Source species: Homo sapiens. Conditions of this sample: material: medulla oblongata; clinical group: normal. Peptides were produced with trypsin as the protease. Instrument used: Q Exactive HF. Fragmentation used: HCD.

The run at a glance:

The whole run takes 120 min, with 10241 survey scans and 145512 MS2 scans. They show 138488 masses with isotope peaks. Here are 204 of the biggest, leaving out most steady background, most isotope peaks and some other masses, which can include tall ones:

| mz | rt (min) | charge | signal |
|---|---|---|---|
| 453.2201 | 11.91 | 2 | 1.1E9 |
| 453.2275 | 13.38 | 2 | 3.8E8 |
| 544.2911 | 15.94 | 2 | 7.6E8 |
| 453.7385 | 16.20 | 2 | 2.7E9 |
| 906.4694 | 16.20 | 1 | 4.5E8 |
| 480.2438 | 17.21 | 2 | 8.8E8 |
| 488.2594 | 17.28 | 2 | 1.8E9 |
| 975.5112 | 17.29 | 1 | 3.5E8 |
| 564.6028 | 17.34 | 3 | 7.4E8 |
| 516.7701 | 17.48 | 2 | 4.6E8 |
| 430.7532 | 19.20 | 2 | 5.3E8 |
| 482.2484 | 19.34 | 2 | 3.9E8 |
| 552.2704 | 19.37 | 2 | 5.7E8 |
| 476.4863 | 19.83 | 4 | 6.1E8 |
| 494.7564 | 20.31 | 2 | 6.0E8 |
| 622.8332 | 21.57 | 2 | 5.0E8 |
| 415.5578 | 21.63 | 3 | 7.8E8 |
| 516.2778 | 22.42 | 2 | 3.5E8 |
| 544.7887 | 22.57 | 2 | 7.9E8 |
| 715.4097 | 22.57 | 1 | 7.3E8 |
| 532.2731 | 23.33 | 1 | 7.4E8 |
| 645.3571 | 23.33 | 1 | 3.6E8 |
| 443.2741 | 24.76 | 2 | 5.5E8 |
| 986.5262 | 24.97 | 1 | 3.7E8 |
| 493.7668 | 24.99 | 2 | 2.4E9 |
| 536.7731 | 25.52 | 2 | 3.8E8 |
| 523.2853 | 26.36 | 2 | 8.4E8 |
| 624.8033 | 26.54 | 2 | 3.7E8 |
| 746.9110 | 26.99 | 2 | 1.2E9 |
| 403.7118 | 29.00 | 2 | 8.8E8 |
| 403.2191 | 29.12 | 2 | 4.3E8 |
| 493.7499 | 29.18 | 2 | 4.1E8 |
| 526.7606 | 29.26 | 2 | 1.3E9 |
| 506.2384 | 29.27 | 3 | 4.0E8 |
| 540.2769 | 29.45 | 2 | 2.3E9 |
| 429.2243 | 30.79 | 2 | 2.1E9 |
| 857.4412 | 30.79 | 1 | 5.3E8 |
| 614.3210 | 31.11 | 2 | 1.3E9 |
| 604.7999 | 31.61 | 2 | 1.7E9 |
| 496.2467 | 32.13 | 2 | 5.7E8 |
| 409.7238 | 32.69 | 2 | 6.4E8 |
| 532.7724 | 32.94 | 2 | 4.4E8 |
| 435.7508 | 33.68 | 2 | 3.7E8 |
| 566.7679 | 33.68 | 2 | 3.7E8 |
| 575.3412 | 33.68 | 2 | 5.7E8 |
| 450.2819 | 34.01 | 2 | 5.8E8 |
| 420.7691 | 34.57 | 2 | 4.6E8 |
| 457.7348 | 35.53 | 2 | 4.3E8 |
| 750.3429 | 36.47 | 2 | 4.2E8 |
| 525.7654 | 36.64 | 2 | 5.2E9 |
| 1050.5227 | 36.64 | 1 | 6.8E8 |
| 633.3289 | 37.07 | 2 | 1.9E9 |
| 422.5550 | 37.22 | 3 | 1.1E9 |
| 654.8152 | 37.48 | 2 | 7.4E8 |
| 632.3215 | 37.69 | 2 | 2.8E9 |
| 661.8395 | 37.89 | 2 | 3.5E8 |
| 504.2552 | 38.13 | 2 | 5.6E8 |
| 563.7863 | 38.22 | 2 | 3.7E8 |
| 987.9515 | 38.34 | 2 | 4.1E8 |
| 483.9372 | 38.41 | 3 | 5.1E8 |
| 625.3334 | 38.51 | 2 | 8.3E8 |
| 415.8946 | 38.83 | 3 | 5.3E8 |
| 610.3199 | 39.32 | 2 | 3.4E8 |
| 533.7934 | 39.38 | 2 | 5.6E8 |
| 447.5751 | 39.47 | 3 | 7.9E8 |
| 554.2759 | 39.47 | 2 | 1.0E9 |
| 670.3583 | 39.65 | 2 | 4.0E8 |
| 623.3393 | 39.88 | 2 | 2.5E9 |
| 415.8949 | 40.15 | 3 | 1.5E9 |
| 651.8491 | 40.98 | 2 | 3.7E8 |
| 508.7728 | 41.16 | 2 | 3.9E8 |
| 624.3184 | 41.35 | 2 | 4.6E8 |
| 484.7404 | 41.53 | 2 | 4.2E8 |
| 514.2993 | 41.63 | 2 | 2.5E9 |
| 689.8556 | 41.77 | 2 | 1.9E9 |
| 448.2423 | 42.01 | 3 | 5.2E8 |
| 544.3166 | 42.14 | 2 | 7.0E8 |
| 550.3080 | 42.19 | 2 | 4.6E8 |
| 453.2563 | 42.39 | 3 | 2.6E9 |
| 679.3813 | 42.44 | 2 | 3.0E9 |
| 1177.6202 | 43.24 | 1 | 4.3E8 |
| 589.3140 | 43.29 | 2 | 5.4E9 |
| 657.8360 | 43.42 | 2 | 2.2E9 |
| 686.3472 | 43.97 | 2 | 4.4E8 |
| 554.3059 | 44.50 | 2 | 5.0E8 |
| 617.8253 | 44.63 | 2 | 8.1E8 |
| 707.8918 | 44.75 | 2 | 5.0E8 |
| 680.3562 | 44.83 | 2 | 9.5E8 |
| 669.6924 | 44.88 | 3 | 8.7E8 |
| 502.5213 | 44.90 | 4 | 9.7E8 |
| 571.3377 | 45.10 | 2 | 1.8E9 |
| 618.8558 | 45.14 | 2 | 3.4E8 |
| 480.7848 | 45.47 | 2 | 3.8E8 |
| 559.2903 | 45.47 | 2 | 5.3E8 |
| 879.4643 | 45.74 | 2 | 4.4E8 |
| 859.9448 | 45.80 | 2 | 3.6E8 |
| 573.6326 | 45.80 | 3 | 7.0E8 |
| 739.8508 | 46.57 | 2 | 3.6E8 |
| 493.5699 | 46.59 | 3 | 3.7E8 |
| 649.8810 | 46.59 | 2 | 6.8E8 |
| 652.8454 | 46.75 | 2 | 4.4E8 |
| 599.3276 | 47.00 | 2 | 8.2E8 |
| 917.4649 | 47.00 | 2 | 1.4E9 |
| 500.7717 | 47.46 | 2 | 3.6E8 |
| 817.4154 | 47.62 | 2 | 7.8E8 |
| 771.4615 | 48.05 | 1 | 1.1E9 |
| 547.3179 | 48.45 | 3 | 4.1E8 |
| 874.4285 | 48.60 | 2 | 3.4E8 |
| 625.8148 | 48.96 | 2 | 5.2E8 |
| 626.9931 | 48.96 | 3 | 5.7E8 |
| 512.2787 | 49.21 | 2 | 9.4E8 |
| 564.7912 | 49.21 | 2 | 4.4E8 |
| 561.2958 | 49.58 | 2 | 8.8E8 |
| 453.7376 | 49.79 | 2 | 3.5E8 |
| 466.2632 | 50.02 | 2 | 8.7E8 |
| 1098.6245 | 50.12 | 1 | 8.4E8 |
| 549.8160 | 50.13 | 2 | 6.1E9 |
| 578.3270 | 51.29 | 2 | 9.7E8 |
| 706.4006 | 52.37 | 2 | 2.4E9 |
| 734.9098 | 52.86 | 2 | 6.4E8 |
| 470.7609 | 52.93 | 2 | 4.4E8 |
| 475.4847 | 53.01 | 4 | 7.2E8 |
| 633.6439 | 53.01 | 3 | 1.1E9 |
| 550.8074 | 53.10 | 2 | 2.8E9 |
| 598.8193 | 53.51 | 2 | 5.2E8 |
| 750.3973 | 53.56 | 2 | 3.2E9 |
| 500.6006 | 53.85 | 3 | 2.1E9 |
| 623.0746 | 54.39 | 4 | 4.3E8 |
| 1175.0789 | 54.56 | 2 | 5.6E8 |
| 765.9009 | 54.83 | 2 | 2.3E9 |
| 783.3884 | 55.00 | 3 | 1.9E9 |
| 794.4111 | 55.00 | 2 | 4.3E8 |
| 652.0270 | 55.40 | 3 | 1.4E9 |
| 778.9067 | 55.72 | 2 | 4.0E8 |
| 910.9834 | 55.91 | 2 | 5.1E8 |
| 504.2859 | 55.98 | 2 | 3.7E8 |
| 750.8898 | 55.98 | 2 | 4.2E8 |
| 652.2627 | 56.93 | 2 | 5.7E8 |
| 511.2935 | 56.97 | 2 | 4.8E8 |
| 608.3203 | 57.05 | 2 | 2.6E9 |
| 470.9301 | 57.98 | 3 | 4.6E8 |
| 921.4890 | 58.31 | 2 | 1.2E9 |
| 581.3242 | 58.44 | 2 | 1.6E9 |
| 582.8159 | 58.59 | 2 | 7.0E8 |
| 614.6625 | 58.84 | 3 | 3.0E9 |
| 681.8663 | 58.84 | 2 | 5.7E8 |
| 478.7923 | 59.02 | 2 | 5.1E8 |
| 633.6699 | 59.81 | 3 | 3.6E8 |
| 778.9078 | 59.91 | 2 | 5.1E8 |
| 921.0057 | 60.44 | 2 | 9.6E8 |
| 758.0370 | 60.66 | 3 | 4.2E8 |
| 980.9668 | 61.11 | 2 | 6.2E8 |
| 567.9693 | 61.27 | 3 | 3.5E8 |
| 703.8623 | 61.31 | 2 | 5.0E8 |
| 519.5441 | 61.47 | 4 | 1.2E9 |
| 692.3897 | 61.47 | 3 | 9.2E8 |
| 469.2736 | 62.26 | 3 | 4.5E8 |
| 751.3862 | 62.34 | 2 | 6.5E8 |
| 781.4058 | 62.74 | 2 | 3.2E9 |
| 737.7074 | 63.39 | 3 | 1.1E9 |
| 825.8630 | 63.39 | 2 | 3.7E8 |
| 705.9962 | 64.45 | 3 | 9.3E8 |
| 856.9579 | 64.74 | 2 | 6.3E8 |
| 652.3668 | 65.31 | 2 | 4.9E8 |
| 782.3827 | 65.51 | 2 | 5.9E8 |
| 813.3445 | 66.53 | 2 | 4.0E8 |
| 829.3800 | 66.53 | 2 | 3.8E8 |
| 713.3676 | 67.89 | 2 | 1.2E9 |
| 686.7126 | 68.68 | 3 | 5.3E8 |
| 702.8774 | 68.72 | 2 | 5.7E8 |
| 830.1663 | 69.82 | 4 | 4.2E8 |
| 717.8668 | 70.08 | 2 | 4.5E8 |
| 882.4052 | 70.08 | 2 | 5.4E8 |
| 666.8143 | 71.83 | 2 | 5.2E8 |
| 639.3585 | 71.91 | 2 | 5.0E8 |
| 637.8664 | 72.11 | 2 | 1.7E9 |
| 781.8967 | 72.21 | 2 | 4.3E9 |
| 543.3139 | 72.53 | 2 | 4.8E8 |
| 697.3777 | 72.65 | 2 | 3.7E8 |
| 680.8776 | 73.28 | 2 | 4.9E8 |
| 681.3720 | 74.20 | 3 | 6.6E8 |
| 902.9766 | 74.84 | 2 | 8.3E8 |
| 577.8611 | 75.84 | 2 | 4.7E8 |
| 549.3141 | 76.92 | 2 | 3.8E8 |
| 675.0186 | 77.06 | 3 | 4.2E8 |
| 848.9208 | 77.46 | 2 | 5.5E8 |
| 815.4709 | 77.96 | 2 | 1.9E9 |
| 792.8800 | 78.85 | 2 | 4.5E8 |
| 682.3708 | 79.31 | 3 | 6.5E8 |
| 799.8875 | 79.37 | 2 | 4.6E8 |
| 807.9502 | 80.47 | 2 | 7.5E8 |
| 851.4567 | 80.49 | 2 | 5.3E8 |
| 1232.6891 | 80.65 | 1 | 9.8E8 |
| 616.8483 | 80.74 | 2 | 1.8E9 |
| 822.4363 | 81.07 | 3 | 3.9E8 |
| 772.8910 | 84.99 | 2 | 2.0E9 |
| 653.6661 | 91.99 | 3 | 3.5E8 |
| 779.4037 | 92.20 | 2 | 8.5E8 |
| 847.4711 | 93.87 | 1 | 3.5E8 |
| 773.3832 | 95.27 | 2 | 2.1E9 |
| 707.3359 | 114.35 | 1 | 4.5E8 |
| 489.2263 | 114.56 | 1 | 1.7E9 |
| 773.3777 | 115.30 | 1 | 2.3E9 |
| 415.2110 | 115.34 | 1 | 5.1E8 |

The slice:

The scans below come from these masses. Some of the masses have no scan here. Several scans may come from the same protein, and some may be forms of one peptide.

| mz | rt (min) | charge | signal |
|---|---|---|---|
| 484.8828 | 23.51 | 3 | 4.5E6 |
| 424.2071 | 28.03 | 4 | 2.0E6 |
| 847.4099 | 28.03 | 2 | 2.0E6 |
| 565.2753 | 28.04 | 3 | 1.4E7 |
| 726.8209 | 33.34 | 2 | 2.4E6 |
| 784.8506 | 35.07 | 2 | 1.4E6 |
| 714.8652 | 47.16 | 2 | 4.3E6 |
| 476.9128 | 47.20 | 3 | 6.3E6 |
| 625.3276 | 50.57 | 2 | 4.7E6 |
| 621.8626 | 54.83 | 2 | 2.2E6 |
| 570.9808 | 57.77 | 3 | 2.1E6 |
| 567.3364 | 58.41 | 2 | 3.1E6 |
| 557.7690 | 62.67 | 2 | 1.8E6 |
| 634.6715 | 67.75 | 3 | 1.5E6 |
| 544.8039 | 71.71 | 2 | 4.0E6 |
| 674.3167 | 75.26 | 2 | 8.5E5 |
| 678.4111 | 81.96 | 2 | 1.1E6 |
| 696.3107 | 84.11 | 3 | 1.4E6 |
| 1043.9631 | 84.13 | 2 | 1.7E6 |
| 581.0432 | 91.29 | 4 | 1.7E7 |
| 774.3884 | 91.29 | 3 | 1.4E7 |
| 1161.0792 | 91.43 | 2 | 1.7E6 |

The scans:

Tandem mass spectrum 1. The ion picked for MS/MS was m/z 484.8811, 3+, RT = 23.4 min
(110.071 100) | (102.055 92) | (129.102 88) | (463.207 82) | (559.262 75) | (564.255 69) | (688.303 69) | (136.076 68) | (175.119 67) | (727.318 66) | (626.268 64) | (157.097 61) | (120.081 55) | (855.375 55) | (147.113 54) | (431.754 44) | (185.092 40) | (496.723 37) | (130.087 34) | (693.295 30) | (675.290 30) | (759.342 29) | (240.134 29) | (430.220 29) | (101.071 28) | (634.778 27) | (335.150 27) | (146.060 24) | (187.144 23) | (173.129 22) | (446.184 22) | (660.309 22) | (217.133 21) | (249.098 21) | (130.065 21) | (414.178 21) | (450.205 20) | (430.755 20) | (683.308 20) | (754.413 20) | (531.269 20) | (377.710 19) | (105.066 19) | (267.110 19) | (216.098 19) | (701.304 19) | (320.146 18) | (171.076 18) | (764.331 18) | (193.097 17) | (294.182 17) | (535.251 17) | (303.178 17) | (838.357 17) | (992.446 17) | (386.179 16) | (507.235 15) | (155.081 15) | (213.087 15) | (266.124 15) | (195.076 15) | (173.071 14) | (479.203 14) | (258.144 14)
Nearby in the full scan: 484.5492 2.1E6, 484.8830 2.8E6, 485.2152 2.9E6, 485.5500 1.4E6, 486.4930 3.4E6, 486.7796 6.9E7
Shortlist:
- SPFEHQTYC[+57.0215]QR: near certain, 99%
Marked peaks:
101.071: Imm-Q
102.055: Imm-E
110.071: Imm-H
120.081: Imm-F
136.076: Imm-Y
157.097: a2
175.119: y1
185.092: b2
303.178: y2
414.178: FEH internal
446.184: y3-NH3
463.207: y3
479.203: parent-NH3³⁺
496.723: y7²⁺
626.268: y4
634.778: y9²⁺
683.308: y10²⁺
727.318: y5
838.357: y6-NH3
855.375: y6
992.446: y7

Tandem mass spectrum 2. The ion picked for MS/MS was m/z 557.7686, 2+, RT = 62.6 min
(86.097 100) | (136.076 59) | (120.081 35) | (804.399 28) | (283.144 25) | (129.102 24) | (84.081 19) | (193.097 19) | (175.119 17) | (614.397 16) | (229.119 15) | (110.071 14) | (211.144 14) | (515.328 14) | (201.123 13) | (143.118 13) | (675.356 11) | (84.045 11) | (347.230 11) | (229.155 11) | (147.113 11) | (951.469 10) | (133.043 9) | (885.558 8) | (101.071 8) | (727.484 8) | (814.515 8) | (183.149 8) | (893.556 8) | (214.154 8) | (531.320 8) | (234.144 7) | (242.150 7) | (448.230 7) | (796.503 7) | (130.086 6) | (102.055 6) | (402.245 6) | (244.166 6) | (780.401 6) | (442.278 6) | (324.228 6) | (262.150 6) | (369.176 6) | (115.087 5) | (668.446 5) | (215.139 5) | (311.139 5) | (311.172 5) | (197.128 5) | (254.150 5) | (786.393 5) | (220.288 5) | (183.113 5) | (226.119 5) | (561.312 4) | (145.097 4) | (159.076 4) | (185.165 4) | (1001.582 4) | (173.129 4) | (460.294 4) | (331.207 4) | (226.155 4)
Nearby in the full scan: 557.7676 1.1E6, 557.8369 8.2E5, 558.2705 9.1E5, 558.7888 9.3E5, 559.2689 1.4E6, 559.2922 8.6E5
Shortlist:
- YFENLWSR: near certain, 99%
Marked peaks:
84.045: Imm-E-H2O
86.097: Imm-L/I
102.055: Imm-E
120.081: Imm-F
136.076: Imm-Y
175.119: y1
262.150: y2
283.144: a2
311.139: b2
448.230: y3
561.312: y4
675.356: y5
786.393: y6-H2O
804.399: y6
951.469: y7

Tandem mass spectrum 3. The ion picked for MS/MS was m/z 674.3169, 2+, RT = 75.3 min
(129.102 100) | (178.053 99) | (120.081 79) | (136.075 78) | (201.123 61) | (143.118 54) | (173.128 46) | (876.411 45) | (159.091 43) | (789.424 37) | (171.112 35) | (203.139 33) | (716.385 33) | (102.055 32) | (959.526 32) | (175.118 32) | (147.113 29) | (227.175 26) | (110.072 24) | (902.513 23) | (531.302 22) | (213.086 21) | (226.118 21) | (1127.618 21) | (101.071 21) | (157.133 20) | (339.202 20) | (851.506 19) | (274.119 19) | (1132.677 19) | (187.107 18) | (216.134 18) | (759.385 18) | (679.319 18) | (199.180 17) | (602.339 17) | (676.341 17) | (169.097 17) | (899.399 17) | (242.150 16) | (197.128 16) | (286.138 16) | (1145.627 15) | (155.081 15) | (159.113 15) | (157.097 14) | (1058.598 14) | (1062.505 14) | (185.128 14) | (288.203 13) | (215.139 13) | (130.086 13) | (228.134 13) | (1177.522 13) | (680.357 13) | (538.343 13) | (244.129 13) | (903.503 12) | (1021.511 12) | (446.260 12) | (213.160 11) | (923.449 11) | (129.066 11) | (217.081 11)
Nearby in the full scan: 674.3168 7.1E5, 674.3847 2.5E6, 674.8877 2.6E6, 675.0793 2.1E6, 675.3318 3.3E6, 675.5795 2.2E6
Shortlist:
- GLDWC[+57.0215]NAGWLR: near certain, 99%
Marked peaks:
143.118: a2
159.091: Imm-W
171.112: b2
175.118: y1
286.138: b3
288.203: y2
531.302: y4
602.339: y5
716.385: y6
876.411: y7
1177.522: y9

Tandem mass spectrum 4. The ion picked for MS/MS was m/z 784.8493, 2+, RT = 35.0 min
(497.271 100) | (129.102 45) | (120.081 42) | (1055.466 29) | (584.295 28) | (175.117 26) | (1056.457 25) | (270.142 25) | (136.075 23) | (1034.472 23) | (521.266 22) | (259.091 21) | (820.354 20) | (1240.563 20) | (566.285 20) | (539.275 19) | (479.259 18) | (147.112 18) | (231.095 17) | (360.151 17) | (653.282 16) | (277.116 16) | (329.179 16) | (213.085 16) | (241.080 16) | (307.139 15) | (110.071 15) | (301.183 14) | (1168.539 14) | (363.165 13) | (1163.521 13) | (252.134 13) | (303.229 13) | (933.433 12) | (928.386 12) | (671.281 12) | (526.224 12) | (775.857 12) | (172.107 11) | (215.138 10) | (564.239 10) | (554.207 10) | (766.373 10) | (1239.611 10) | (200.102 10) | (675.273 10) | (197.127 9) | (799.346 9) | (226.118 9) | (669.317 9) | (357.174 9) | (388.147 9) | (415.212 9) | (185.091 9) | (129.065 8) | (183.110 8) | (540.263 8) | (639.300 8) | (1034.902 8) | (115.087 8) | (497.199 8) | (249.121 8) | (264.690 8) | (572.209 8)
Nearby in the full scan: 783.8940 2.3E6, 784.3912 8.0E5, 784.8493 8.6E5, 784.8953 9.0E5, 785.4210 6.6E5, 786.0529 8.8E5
Shortlist:
- EEFETLQQQEC[+57.0215]K: near certain, 99%
Marked peaks:
120.081: Imm-F
129.102: y1-H2O
147.112: y1
231.095: a2
241.080: b2-H2O
259.091: b2
307.139: y2
388.147: b3-H2O
564.239: y4
675.273: y5-NH3
820.354: y6
933.433: y7
1034.472: y8
1163.521: y9

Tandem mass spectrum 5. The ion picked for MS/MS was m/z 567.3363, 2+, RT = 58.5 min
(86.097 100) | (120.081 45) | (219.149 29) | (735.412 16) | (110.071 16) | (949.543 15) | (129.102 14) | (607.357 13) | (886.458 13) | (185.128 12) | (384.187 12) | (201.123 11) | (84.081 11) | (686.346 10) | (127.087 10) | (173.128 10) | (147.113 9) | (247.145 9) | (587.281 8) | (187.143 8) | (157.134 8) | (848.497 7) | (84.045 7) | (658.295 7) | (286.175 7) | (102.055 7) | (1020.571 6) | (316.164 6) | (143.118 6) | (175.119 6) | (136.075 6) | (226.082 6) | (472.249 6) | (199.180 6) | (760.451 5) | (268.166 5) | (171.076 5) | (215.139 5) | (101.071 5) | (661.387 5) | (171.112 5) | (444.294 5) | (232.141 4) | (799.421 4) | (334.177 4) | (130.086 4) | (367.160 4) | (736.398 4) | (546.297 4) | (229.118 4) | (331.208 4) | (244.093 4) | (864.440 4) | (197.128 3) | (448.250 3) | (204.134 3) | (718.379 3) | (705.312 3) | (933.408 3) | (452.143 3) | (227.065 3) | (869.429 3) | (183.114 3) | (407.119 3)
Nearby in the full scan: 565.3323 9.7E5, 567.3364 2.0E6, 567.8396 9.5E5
Shortlist:
- IATLQYIVGR: near certain, 99%
Marked peaks:
84.045: Imm-Q-NH3
86.097: Imm-L/I
101.071: Imm-Q
136.075: Imm-Y
157.134: a2
175.119: y1
185.128: b2
232.141: y2
268.166: b3-H2O
286.175: b3
331.208: y3
444.294: y4
607.357: y5
718.379: y6-NH3
735.412: y6
848.497: y7
949.543: y8
1020.571: y9

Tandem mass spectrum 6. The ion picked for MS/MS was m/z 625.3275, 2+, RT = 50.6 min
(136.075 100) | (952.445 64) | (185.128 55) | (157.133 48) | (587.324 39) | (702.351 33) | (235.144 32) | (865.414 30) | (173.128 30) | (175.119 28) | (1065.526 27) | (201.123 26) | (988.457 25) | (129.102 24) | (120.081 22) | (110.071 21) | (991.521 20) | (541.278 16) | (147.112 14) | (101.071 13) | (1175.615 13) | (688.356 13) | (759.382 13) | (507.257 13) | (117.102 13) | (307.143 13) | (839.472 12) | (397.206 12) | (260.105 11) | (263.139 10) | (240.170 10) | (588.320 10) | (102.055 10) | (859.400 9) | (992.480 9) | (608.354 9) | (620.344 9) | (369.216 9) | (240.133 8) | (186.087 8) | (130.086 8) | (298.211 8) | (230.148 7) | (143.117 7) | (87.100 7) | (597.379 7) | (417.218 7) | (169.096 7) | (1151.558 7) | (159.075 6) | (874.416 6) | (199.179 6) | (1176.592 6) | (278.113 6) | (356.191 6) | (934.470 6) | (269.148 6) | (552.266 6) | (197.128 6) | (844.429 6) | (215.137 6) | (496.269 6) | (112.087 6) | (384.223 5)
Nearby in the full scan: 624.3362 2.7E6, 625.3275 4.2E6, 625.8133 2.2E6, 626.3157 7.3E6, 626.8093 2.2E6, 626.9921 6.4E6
Shortlist:
- ALLSYDGLNQR: near certain, 99%
Marked peaks:
101.071: Imm-Q
112.087: Imm-R-NH3
136.075: Imm-Y
157.133: a2
173.128: LS-CO internal
175.119: y1
185.128: b2
201.123: LS internal
298.211: b3
356.191: LNQ internal
417.218: y3
587.324: y5
702.351: y6
865.414: y7
952.445: y8
1065.526: y9
Probable co-eluting peptide: VC[+57.0215]GSNLLSIC[+57.0215]K, 2+, precursor 625.81. Ions: y1 147.112, b2 260.105, y2 307.143, y4 507.257, y5 620.344, y9 991.521, y10 1151.558

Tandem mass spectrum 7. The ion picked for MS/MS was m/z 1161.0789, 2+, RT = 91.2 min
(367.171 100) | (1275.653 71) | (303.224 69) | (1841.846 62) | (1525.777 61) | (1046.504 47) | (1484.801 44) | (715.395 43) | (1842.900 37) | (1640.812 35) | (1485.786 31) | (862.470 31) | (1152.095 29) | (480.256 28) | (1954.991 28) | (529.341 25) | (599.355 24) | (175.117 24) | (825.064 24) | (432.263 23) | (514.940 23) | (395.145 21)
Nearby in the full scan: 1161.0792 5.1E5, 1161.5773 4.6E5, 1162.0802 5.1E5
Shortlist:
- TQHLSNDHIC[+57.0215]YFLYQILR: very likely, 90%
Marked peaks:
175.117: y1
367.171: b3
480.256: b4
529.341: y4
1046.504: b9
1152.095: parent-H2O²⁺
1275.653: y9
1525.777: y11
1640.812: y12
1954.991: y15

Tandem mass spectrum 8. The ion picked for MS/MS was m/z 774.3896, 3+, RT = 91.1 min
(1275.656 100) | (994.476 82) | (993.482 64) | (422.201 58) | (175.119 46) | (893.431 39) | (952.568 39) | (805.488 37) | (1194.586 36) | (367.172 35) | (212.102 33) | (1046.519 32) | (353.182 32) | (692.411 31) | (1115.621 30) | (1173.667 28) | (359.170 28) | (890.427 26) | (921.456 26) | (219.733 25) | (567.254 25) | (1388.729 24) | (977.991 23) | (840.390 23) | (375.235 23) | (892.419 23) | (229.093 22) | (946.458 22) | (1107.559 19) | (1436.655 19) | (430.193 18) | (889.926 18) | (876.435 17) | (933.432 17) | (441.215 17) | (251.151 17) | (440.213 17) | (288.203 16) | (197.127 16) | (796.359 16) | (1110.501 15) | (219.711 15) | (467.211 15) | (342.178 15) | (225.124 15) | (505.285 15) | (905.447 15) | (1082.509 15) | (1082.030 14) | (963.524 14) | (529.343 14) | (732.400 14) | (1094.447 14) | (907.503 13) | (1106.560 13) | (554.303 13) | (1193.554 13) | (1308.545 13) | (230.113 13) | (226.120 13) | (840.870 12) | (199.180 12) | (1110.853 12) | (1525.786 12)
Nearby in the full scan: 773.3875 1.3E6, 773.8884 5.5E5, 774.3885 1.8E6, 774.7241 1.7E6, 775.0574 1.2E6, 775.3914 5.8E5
Same neutral mass as scan 7, in a different charge state and at about the same time. The peaks in common include scan 7's b3, b9, y1, y4, y9 and y11.
Shortlist:
- TQHLSNDHIC[+57.0215]YFLYQILR: near certain, 99%
Marked peaks:
175.119: y1
212.102: b2-H2O
230.113: b2
288.203: y2
367.172: b3
430.193: LSND internal
467.211: b8²⁺
529.343: y4
692.411: y5
796.359: b7
805.488: y6
921.456: y14²⁺
933.432: b8
952.568: y7
977.991: y15²⁺
1046.519: b9
1115.621: y8
1275.656: y9
1388.729: y10
1525.786: y11

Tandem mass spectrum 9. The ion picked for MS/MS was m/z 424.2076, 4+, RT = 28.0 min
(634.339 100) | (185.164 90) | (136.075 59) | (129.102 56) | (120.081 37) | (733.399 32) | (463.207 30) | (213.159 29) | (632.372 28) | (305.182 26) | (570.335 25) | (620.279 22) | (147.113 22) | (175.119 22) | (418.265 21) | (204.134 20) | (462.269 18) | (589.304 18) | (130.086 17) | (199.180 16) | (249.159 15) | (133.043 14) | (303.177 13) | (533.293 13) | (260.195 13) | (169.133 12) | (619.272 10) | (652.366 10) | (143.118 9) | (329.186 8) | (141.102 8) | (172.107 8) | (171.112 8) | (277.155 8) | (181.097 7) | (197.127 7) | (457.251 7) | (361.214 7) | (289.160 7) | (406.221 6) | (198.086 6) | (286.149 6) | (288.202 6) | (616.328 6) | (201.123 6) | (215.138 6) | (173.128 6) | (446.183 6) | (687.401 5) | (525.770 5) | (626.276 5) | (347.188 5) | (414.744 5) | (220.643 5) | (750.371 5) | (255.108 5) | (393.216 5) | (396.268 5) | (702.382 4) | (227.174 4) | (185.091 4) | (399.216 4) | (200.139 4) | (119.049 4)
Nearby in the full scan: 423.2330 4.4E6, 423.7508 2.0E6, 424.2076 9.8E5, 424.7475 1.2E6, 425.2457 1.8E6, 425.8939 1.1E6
Compared with scan 1, the neutral mass is about 241.18 Da heavier. Recurring here: that scan's y1, y2, y3 and y4.
Shortlist:
- KISPFEHQTYC[+57.0215]QR: very likely, 90%
Marked peaks:
120.081: Imm-F
133.043: Imm-C(cam)
136.075: Imm-Y
175.119: y1
286.149: y2-NH3
303.177: y2
446.183: y3-NH3
463.207: y3
525.770: b9-H2O²⁺
626.276: y4
702.382: b6

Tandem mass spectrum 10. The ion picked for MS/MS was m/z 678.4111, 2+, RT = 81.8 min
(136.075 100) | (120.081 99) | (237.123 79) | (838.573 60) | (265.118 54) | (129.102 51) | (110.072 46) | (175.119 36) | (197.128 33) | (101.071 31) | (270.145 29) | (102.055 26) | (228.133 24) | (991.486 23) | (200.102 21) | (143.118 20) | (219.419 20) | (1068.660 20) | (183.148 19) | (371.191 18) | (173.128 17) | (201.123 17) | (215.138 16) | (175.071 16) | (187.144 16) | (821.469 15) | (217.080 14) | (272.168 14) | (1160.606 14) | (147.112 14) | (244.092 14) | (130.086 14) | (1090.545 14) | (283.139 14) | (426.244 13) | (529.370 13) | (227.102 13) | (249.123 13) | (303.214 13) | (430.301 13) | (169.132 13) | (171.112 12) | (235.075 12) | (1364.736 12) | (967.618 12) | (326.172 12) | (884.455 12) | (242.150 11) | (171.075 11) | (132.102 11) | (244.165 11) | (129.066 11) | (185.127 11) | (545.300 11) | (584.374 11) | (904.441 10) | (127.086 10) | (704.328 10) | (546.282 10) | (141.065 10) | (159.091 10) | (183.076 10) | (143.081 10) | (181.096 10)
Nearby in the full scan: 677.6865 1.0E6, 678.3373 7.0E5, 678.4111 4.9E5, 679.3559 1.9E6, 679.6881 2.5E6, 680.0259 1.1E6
Shortlist:
- SSLTEPVIVGLLK: near certain, 99%
Marked peaks:
102.055: Imm-E
129.102: y1-H2O
130.086: y1-NH3
147.112: y1
175.071: b2
270.145: b3-H2O
371.191: b4-H2O
430.301: y4
529.370: y5
838.573: y8
967.618: y9
1068.660: y10

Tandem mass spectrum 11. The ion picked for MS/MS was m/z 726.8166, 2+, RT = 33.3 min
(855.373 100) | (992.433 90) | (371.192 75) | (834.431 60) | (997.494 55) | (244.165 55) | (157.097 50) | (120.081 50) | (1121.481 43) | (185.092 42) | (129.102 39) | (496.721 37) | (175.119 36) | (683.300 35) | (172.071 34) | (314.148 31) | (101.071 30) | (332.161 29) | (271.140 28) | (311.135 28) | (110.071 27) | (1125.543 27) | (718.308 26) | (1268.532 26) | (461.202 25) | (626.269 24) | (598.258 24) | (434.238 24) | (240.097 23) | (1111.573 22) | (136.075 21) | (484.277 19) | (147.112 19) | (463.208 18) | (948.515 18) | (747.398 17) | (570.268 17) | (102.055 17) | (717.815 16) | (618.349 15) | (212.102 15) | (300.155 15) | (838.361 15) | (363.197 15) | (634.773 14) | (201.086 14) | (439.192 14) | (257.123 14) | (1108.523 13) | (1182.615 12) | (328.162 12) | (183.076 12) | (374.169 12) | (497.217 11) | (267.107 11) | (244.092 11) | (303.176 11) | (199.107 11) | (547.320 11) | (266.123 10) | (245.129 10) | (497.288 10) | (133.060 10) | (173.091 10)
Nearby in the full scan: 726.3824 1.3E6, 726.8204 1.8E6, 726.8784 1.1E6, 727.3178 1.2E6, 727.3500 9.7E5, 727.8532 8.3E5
The same neutral mass as scan 1, in a different charge state, but 10 min later. Recurring here: scan 1's y2, y3, y4, y6, y7, y7²⁺, y9²⁺ and y10²⁺.
Shortlist:
- SPFEHQTYC[+57.0215]QR: near certain, 99%
Marked peaks:
101.071: Imm-Q
102.055: Imm-E
110.071: Imm-H
120.081: Imm-F
136.075: Imm-Y
157.097: a2
175.119: y1
185.092: b2
245.129: PF internal
266.123: HQ internal
267.107: EH internal
303.176: y2
314.148: b3-H2O
332.161: b3
374.169: PFE internal
461.202: b4
463.208: y3
496.721: y7²⁺
570.268: a5
598.258: b5
626.269: y4
634.773: y9²⁺
683.300: y10²⁺
717.815: parent-H2O²⁺
718.308: parent-NH3²⁺
855.373: y6
992.433: y7
1121.481: y8
1268.532: y9

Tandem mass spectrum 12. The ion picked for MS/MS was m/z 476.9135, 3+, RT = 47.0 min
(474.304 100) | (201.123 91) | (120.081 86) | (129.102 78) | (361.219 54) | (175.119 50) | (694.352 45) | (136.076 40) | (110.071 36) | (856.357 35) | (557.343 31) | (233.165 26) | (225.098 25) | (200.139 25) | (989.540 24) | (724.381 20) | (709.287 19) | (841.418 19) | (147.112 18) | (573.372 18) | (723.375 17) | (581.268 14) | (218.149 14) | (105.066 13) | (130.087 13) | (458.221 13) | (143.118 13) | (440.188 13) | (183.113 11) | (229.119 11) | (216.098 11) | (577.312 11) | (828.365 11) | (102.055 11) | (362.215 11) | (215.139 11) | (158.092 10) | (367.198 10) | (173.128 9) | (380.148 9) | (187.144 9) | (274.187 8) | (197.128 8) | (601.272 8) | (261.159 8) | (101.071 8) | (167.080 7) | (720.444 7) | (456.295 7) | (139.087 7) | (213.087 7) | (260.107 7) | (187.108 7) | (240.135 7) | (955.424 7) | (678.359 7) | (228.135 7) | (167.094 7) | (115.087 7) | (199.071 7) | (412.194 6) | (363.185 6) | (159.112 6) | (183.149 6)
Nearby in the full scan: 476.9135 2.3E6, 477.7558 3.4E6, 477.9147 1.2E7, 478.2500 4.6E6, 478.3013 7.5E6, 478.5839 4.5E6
Shortlist:
- SQSHPGDFVLSVR: near certain, 99%
Marked peaks:
101.071: Imm-Q
110.071: Imm-H
120.081: Imm-F
158.092: y1-NH3
175.119: y1
199.071: b2-NH3
216.098: b2
274.187: y2
361.219: y3
412.194: a4
440.188: b4
456.295: y4-H2O
474.304: y4
573.372: y5
709.287: b7
720.444: y6
828.365: a8
856.357: b8
955.424: b9
989.540: y9

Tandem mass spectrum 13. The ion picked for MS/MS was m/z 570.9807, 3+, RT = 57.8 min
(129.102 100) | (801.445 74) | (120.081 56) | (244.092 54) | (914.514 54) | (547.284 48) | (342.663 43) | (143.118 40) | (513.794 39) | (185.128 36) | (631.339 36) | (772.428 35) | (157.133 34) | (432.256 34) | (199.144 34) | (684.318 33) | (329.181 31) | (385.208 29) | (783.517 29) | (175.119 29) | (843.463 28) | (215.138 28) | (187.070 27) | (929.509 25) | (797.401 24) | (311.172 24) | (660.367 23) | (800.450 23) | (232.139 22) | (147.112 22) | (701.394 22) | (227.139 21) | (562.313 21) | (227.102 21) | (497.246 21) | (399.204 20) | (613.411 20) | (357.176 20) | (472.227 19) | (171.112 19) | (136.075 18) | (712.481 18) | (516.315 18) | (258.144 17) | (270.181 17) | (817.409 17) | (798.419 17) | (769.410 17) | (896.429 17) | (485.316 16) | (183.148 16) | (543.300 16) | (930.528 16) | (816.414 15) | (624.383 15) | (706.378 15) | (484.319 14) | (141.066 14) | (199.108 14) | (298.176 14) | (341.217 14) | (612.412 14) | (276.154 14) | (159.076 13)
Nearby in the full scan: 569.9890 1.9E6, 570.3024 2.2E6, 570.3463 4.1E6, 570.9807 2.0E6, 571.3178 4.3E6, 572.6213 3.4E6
Shortlist:
- FRHENIIGIN[+0.9840]DIIR: likely, 80%
Marked peaks:
120.081: Imm-F
175.119: y1
341.217: NII internal
342.663: b5²⁺
357.176: ENI internal
399.204: b6²⁺
516.315: y4
631.339: y5
684.318: b5
769.410: a6
797.401: b6
801.445: y7
914.514: y8

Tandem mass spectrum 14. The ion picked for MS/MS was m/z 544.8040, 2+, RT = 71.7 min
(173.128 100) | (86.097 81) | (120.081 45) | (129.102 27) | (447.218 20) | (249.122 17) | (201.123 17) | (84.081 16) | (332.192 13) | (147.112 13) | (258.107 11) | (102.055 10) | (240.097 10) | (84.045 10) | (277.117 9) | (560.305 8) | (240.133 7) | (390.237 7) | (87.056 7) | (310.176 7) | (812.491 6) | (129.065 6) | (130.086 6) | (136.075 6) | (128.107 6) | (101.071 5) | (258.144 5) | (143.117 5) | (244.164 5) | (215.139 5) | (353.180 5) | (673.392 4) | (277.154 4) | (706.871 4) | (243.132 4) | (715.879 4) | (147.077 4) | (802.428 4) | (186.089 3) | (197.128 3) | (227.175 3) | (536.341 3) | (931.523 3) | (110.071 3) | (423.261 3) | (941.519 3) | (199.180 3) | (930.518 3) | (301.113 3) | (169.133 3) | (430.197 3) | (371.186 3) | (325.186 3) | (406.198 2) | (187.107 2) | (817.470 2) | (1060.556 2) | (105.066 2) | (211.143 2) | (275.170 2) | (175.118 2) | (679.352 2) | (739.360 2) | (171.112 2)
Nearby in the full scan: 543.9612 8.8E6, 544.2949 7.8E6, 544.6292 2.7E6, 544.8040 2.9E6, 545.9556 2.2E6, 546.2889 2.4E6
Shortlist:
- FEYILLYK: very likely, 90%
Marked peaks:
84.045: Imm-E-H2O
84.081: Imm-K-NH3
86.097: Imm-L/I
102.055: Imm-E
120.081: Imm-F
129.102: y1-H2O
130.086: y1-NH3
136.075: Imm-Y
147.112: y1
249.122: a2
277.117: b2
310.176: y2
390.237: YIL internal
406.198: EYI internal
423.261: y3
536.341: y4
812.491: y6
941.519: y7

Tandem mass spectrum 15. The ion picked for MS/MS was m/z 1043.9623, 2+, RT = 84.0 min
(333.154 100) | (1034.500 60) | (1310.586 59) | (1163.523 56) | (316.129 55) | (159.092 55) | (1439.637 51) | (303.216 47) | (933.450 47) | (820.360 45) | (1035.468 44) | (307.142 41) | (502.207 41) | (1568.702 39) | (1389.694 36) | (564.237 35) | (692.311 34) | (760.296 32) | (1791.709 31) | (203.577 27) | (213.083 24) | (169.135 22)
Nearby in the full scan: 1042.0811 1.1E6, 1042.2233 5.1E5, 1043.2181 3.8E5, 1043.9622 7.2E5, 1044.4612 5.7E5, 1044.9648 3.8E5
Relative to scan 4, the neutral mass is about 518.23 Da heavier. The peaks in common include scan 4's y2, y4, y6, y7 and y9.
Shortlist:
- QGFWEEFETLQQQEC[+57.0215]K: near certain, 99%
Marked peaks:
159.092: Imm-W
307.142: y2
316.129: b3-NH3
333.154: b3
502.207: b4-NH3
564.237: y4
692.311: y5
760.296: b6-NH3
820.360: y6
933.450: y7
1034.500: y8
1035.468: parent-NH3²⁺
1163.523: y9
1310.586: y10
1439.637: y11
1568.702: y12

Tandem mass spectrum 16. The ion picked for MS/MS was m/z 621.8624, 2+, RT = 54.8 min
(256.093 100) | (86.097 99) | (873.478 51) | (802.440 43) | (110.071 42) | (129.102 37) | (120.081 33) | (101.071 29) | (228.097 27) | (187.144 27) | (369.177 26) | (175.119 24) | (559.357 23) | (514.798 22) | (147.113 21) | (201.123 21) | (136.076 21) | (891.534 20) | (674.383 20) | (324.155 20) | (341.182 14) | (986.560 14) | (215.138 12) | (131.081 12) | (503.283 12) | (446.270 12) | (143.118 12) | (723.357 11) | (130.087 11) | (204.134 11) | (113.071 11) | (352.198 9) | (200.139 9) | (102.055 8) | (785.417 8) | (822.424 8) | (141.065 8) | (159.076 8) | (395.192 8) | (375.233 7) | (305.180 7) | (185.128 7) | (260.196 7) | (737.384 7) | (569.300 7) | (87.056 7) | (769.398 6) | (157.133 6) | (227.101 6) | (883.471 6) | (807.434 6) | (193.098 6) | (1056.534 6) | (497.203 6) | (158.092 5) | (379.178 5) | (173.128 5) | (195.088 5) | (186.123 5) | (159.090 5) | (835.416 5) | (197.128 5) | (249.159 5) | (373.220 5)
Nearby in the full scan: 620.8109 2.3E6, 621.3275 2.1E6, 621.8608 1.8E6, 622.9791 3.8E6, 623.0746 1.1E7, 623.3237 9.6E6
Shortlist:
- TIHGLIYNALK: very likely, 90%
Marked peaks:
86.097: Imm-L/I
87.056: Imm-N
110.071: Imm-H
129.102: y1-H2O
130.087: y1-NH3
136.076: Imm-Y
147.113: y1
187.144: a2
197.128: b2-H2O
215.138: b2
260.196: y2
352.198: b3
446.270: y8²⁺
514.798: y9²⁺
891.534: y8

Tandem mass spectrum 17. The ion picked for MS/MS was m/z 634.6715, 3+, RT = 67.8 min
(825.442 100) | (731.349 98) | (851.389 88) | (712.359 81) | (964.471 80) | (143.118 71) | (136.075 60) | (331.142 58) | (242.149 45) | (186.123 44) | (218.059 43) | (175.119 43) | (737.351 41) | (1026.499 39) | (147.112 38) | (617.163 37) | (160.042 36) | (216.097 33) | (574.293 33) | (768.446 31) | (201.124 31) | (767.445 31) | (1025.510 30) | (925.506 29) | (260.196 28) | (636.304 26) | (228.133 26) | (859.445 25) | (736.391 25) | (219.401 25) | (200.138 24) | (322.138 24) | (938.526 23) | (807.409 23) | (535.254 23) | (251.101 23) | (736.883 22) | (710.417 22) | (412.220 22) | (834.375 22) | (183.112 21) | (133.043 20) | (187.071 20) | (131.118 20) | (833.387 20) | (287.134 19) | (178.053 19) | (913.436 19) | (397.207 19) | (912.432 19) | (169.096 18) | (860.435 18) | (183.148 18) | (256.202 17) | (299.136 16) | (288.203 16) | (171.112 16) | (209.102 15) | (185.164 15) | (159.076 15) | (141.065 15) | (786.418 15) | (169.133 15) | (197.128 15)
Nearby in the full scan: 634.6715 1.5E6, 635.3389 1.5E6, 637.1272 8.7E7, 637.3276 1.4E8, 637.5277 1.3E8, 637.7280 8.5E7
Shortlist:
- [+57.0215]-DLKPSNLLLNTTC[+57.0215]DLK: toss-up, 45%
- [+57.0215]-DLKPSNLLINTTC[+57.0215]DLK: long shot, 15%
- DLK[+57.0215]PSNLLLNTTC[+57.0215]DLK: long shot, 5%
Marked peaks (top candidate):
133.043: Imm-C(cam)
147.112: y1
260.196: y2
299.136: PSN internal
397.207: b3-NH3
412.220: PSNL internal
535.254: y4
636.304: y5
712.359: b6
737.351: y6
825.442: b7
851.389: y7
938.526: b8
964.471: y8

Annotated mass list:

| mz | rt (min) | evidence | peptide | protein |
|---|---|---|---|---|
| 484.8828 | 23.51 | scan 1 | SPFEHQTYC[+57.0215]QR | MAPK1 (or a close relative) |
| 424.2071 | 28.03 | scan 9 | KISPFEHQTYC[+57.0215]QR | MAPK1 (or a close relative) |
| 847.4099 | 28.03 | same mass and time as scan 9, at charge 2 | KISPFEHQTYC[+57.0215]QR | MAPK1 (or a close relative) |
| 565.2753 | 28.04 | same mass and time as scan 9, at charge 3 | KISPFEHQTYC[+57.0215]QR | MAPK1 (or a close relative) |
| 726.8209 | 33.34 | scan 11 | SPFEHQTYC[+57.0215]QR | MAPK1 (or a close relative) |
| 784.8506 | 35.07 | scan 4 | EEFETLQQQEC[+57.0215]K | PTPN11 |
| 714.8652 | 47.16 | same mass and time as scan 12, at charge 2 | SQSHPGDFVLSVR | PTPN11 |
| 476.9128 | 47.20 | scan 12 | SQSHPGDFVLSVR | PTPN11 |
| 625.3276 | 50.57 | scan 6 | ALLSYDGLNQR | EPDR1 |
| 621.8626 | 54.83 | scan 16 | TIHGLIYNALK | PPP2R5D (or a close relative) |
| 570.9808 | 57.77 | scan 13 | FRHENIIGIN[+0.9840]DIIR (uncertain) | MAPK1, if the peptide is right |
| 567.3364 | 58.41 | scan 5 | IATLQYIVGR | PREP |
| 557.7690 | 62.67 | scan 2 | YFENLWSR | CAMK2A |
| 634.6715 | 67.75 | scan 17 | [+57.0215]-DLKPSNLLLNTTC[+57.0215]DLK (only a guess) | MAPK1 (or a close relative), if the peptide is right |
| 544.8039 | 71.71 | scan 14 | FEYILLYK | EPDR1 |
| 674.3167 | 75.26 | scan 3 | GLDWC[+57.0215]NAGWLR | HAPLN4 |
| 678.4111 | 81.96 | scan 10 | SSLTEPVIVGLLK | PPP2R5D |
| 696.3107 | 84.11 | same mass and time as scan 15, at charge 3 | QGFWEEFETLQQQEC[+57.0215]K | PTPN11 |
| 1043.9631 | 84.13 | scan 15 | QGFWEEFETLQQQEC[+57.0215]K | PTPN11 |
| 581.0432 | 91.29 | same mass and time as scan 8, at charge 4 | TQHLSNDHIC[+57.0215]YFLYQILR | MAPK1 |
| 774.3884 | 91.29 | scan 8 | TQHLSNDHIC[+57.0215]YFLYQILR | MAPK1 |
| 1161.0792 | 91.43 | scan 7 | TQHLSNDHIC[+57.0215]YFLYQILR | MAPK1 |

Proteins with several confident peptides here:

- Scans 1, 7, 8, 9 and 11: 3 peptides of Mitogen-activated protein kinase 1 (MAPK1, P28482). These scans cover residues 55-67 and 118-135 of its 360 residues. 2 of the peptides could also come from a close relative. Scans 13 and 17 may belong here too.
- Scans 4, 12 and 15: 3 peptides of Tyrosine-protein phosphatase non-receptor type 11 (PTPN11, Q06124). These scans cover residues 140-152 and 245-260 of its 593 residues.
- Scans 6 and 14: 2 peptides of Mammalian ependymin-related protein 1 (EPDR1, Q9UM22). These scans cover residues 65-75 and 92-99 of its 224 residues.
- Scans 10 and 16: 2 peptides of Serine/threonine-protein phosphatase 2A 56 kDa regulatory subunit delta isoform (PPP2R5D, Q14738). These scans cover residues 355-367 and 461-471 of its 602 residues. 1 of the peptides could also come from a close relative.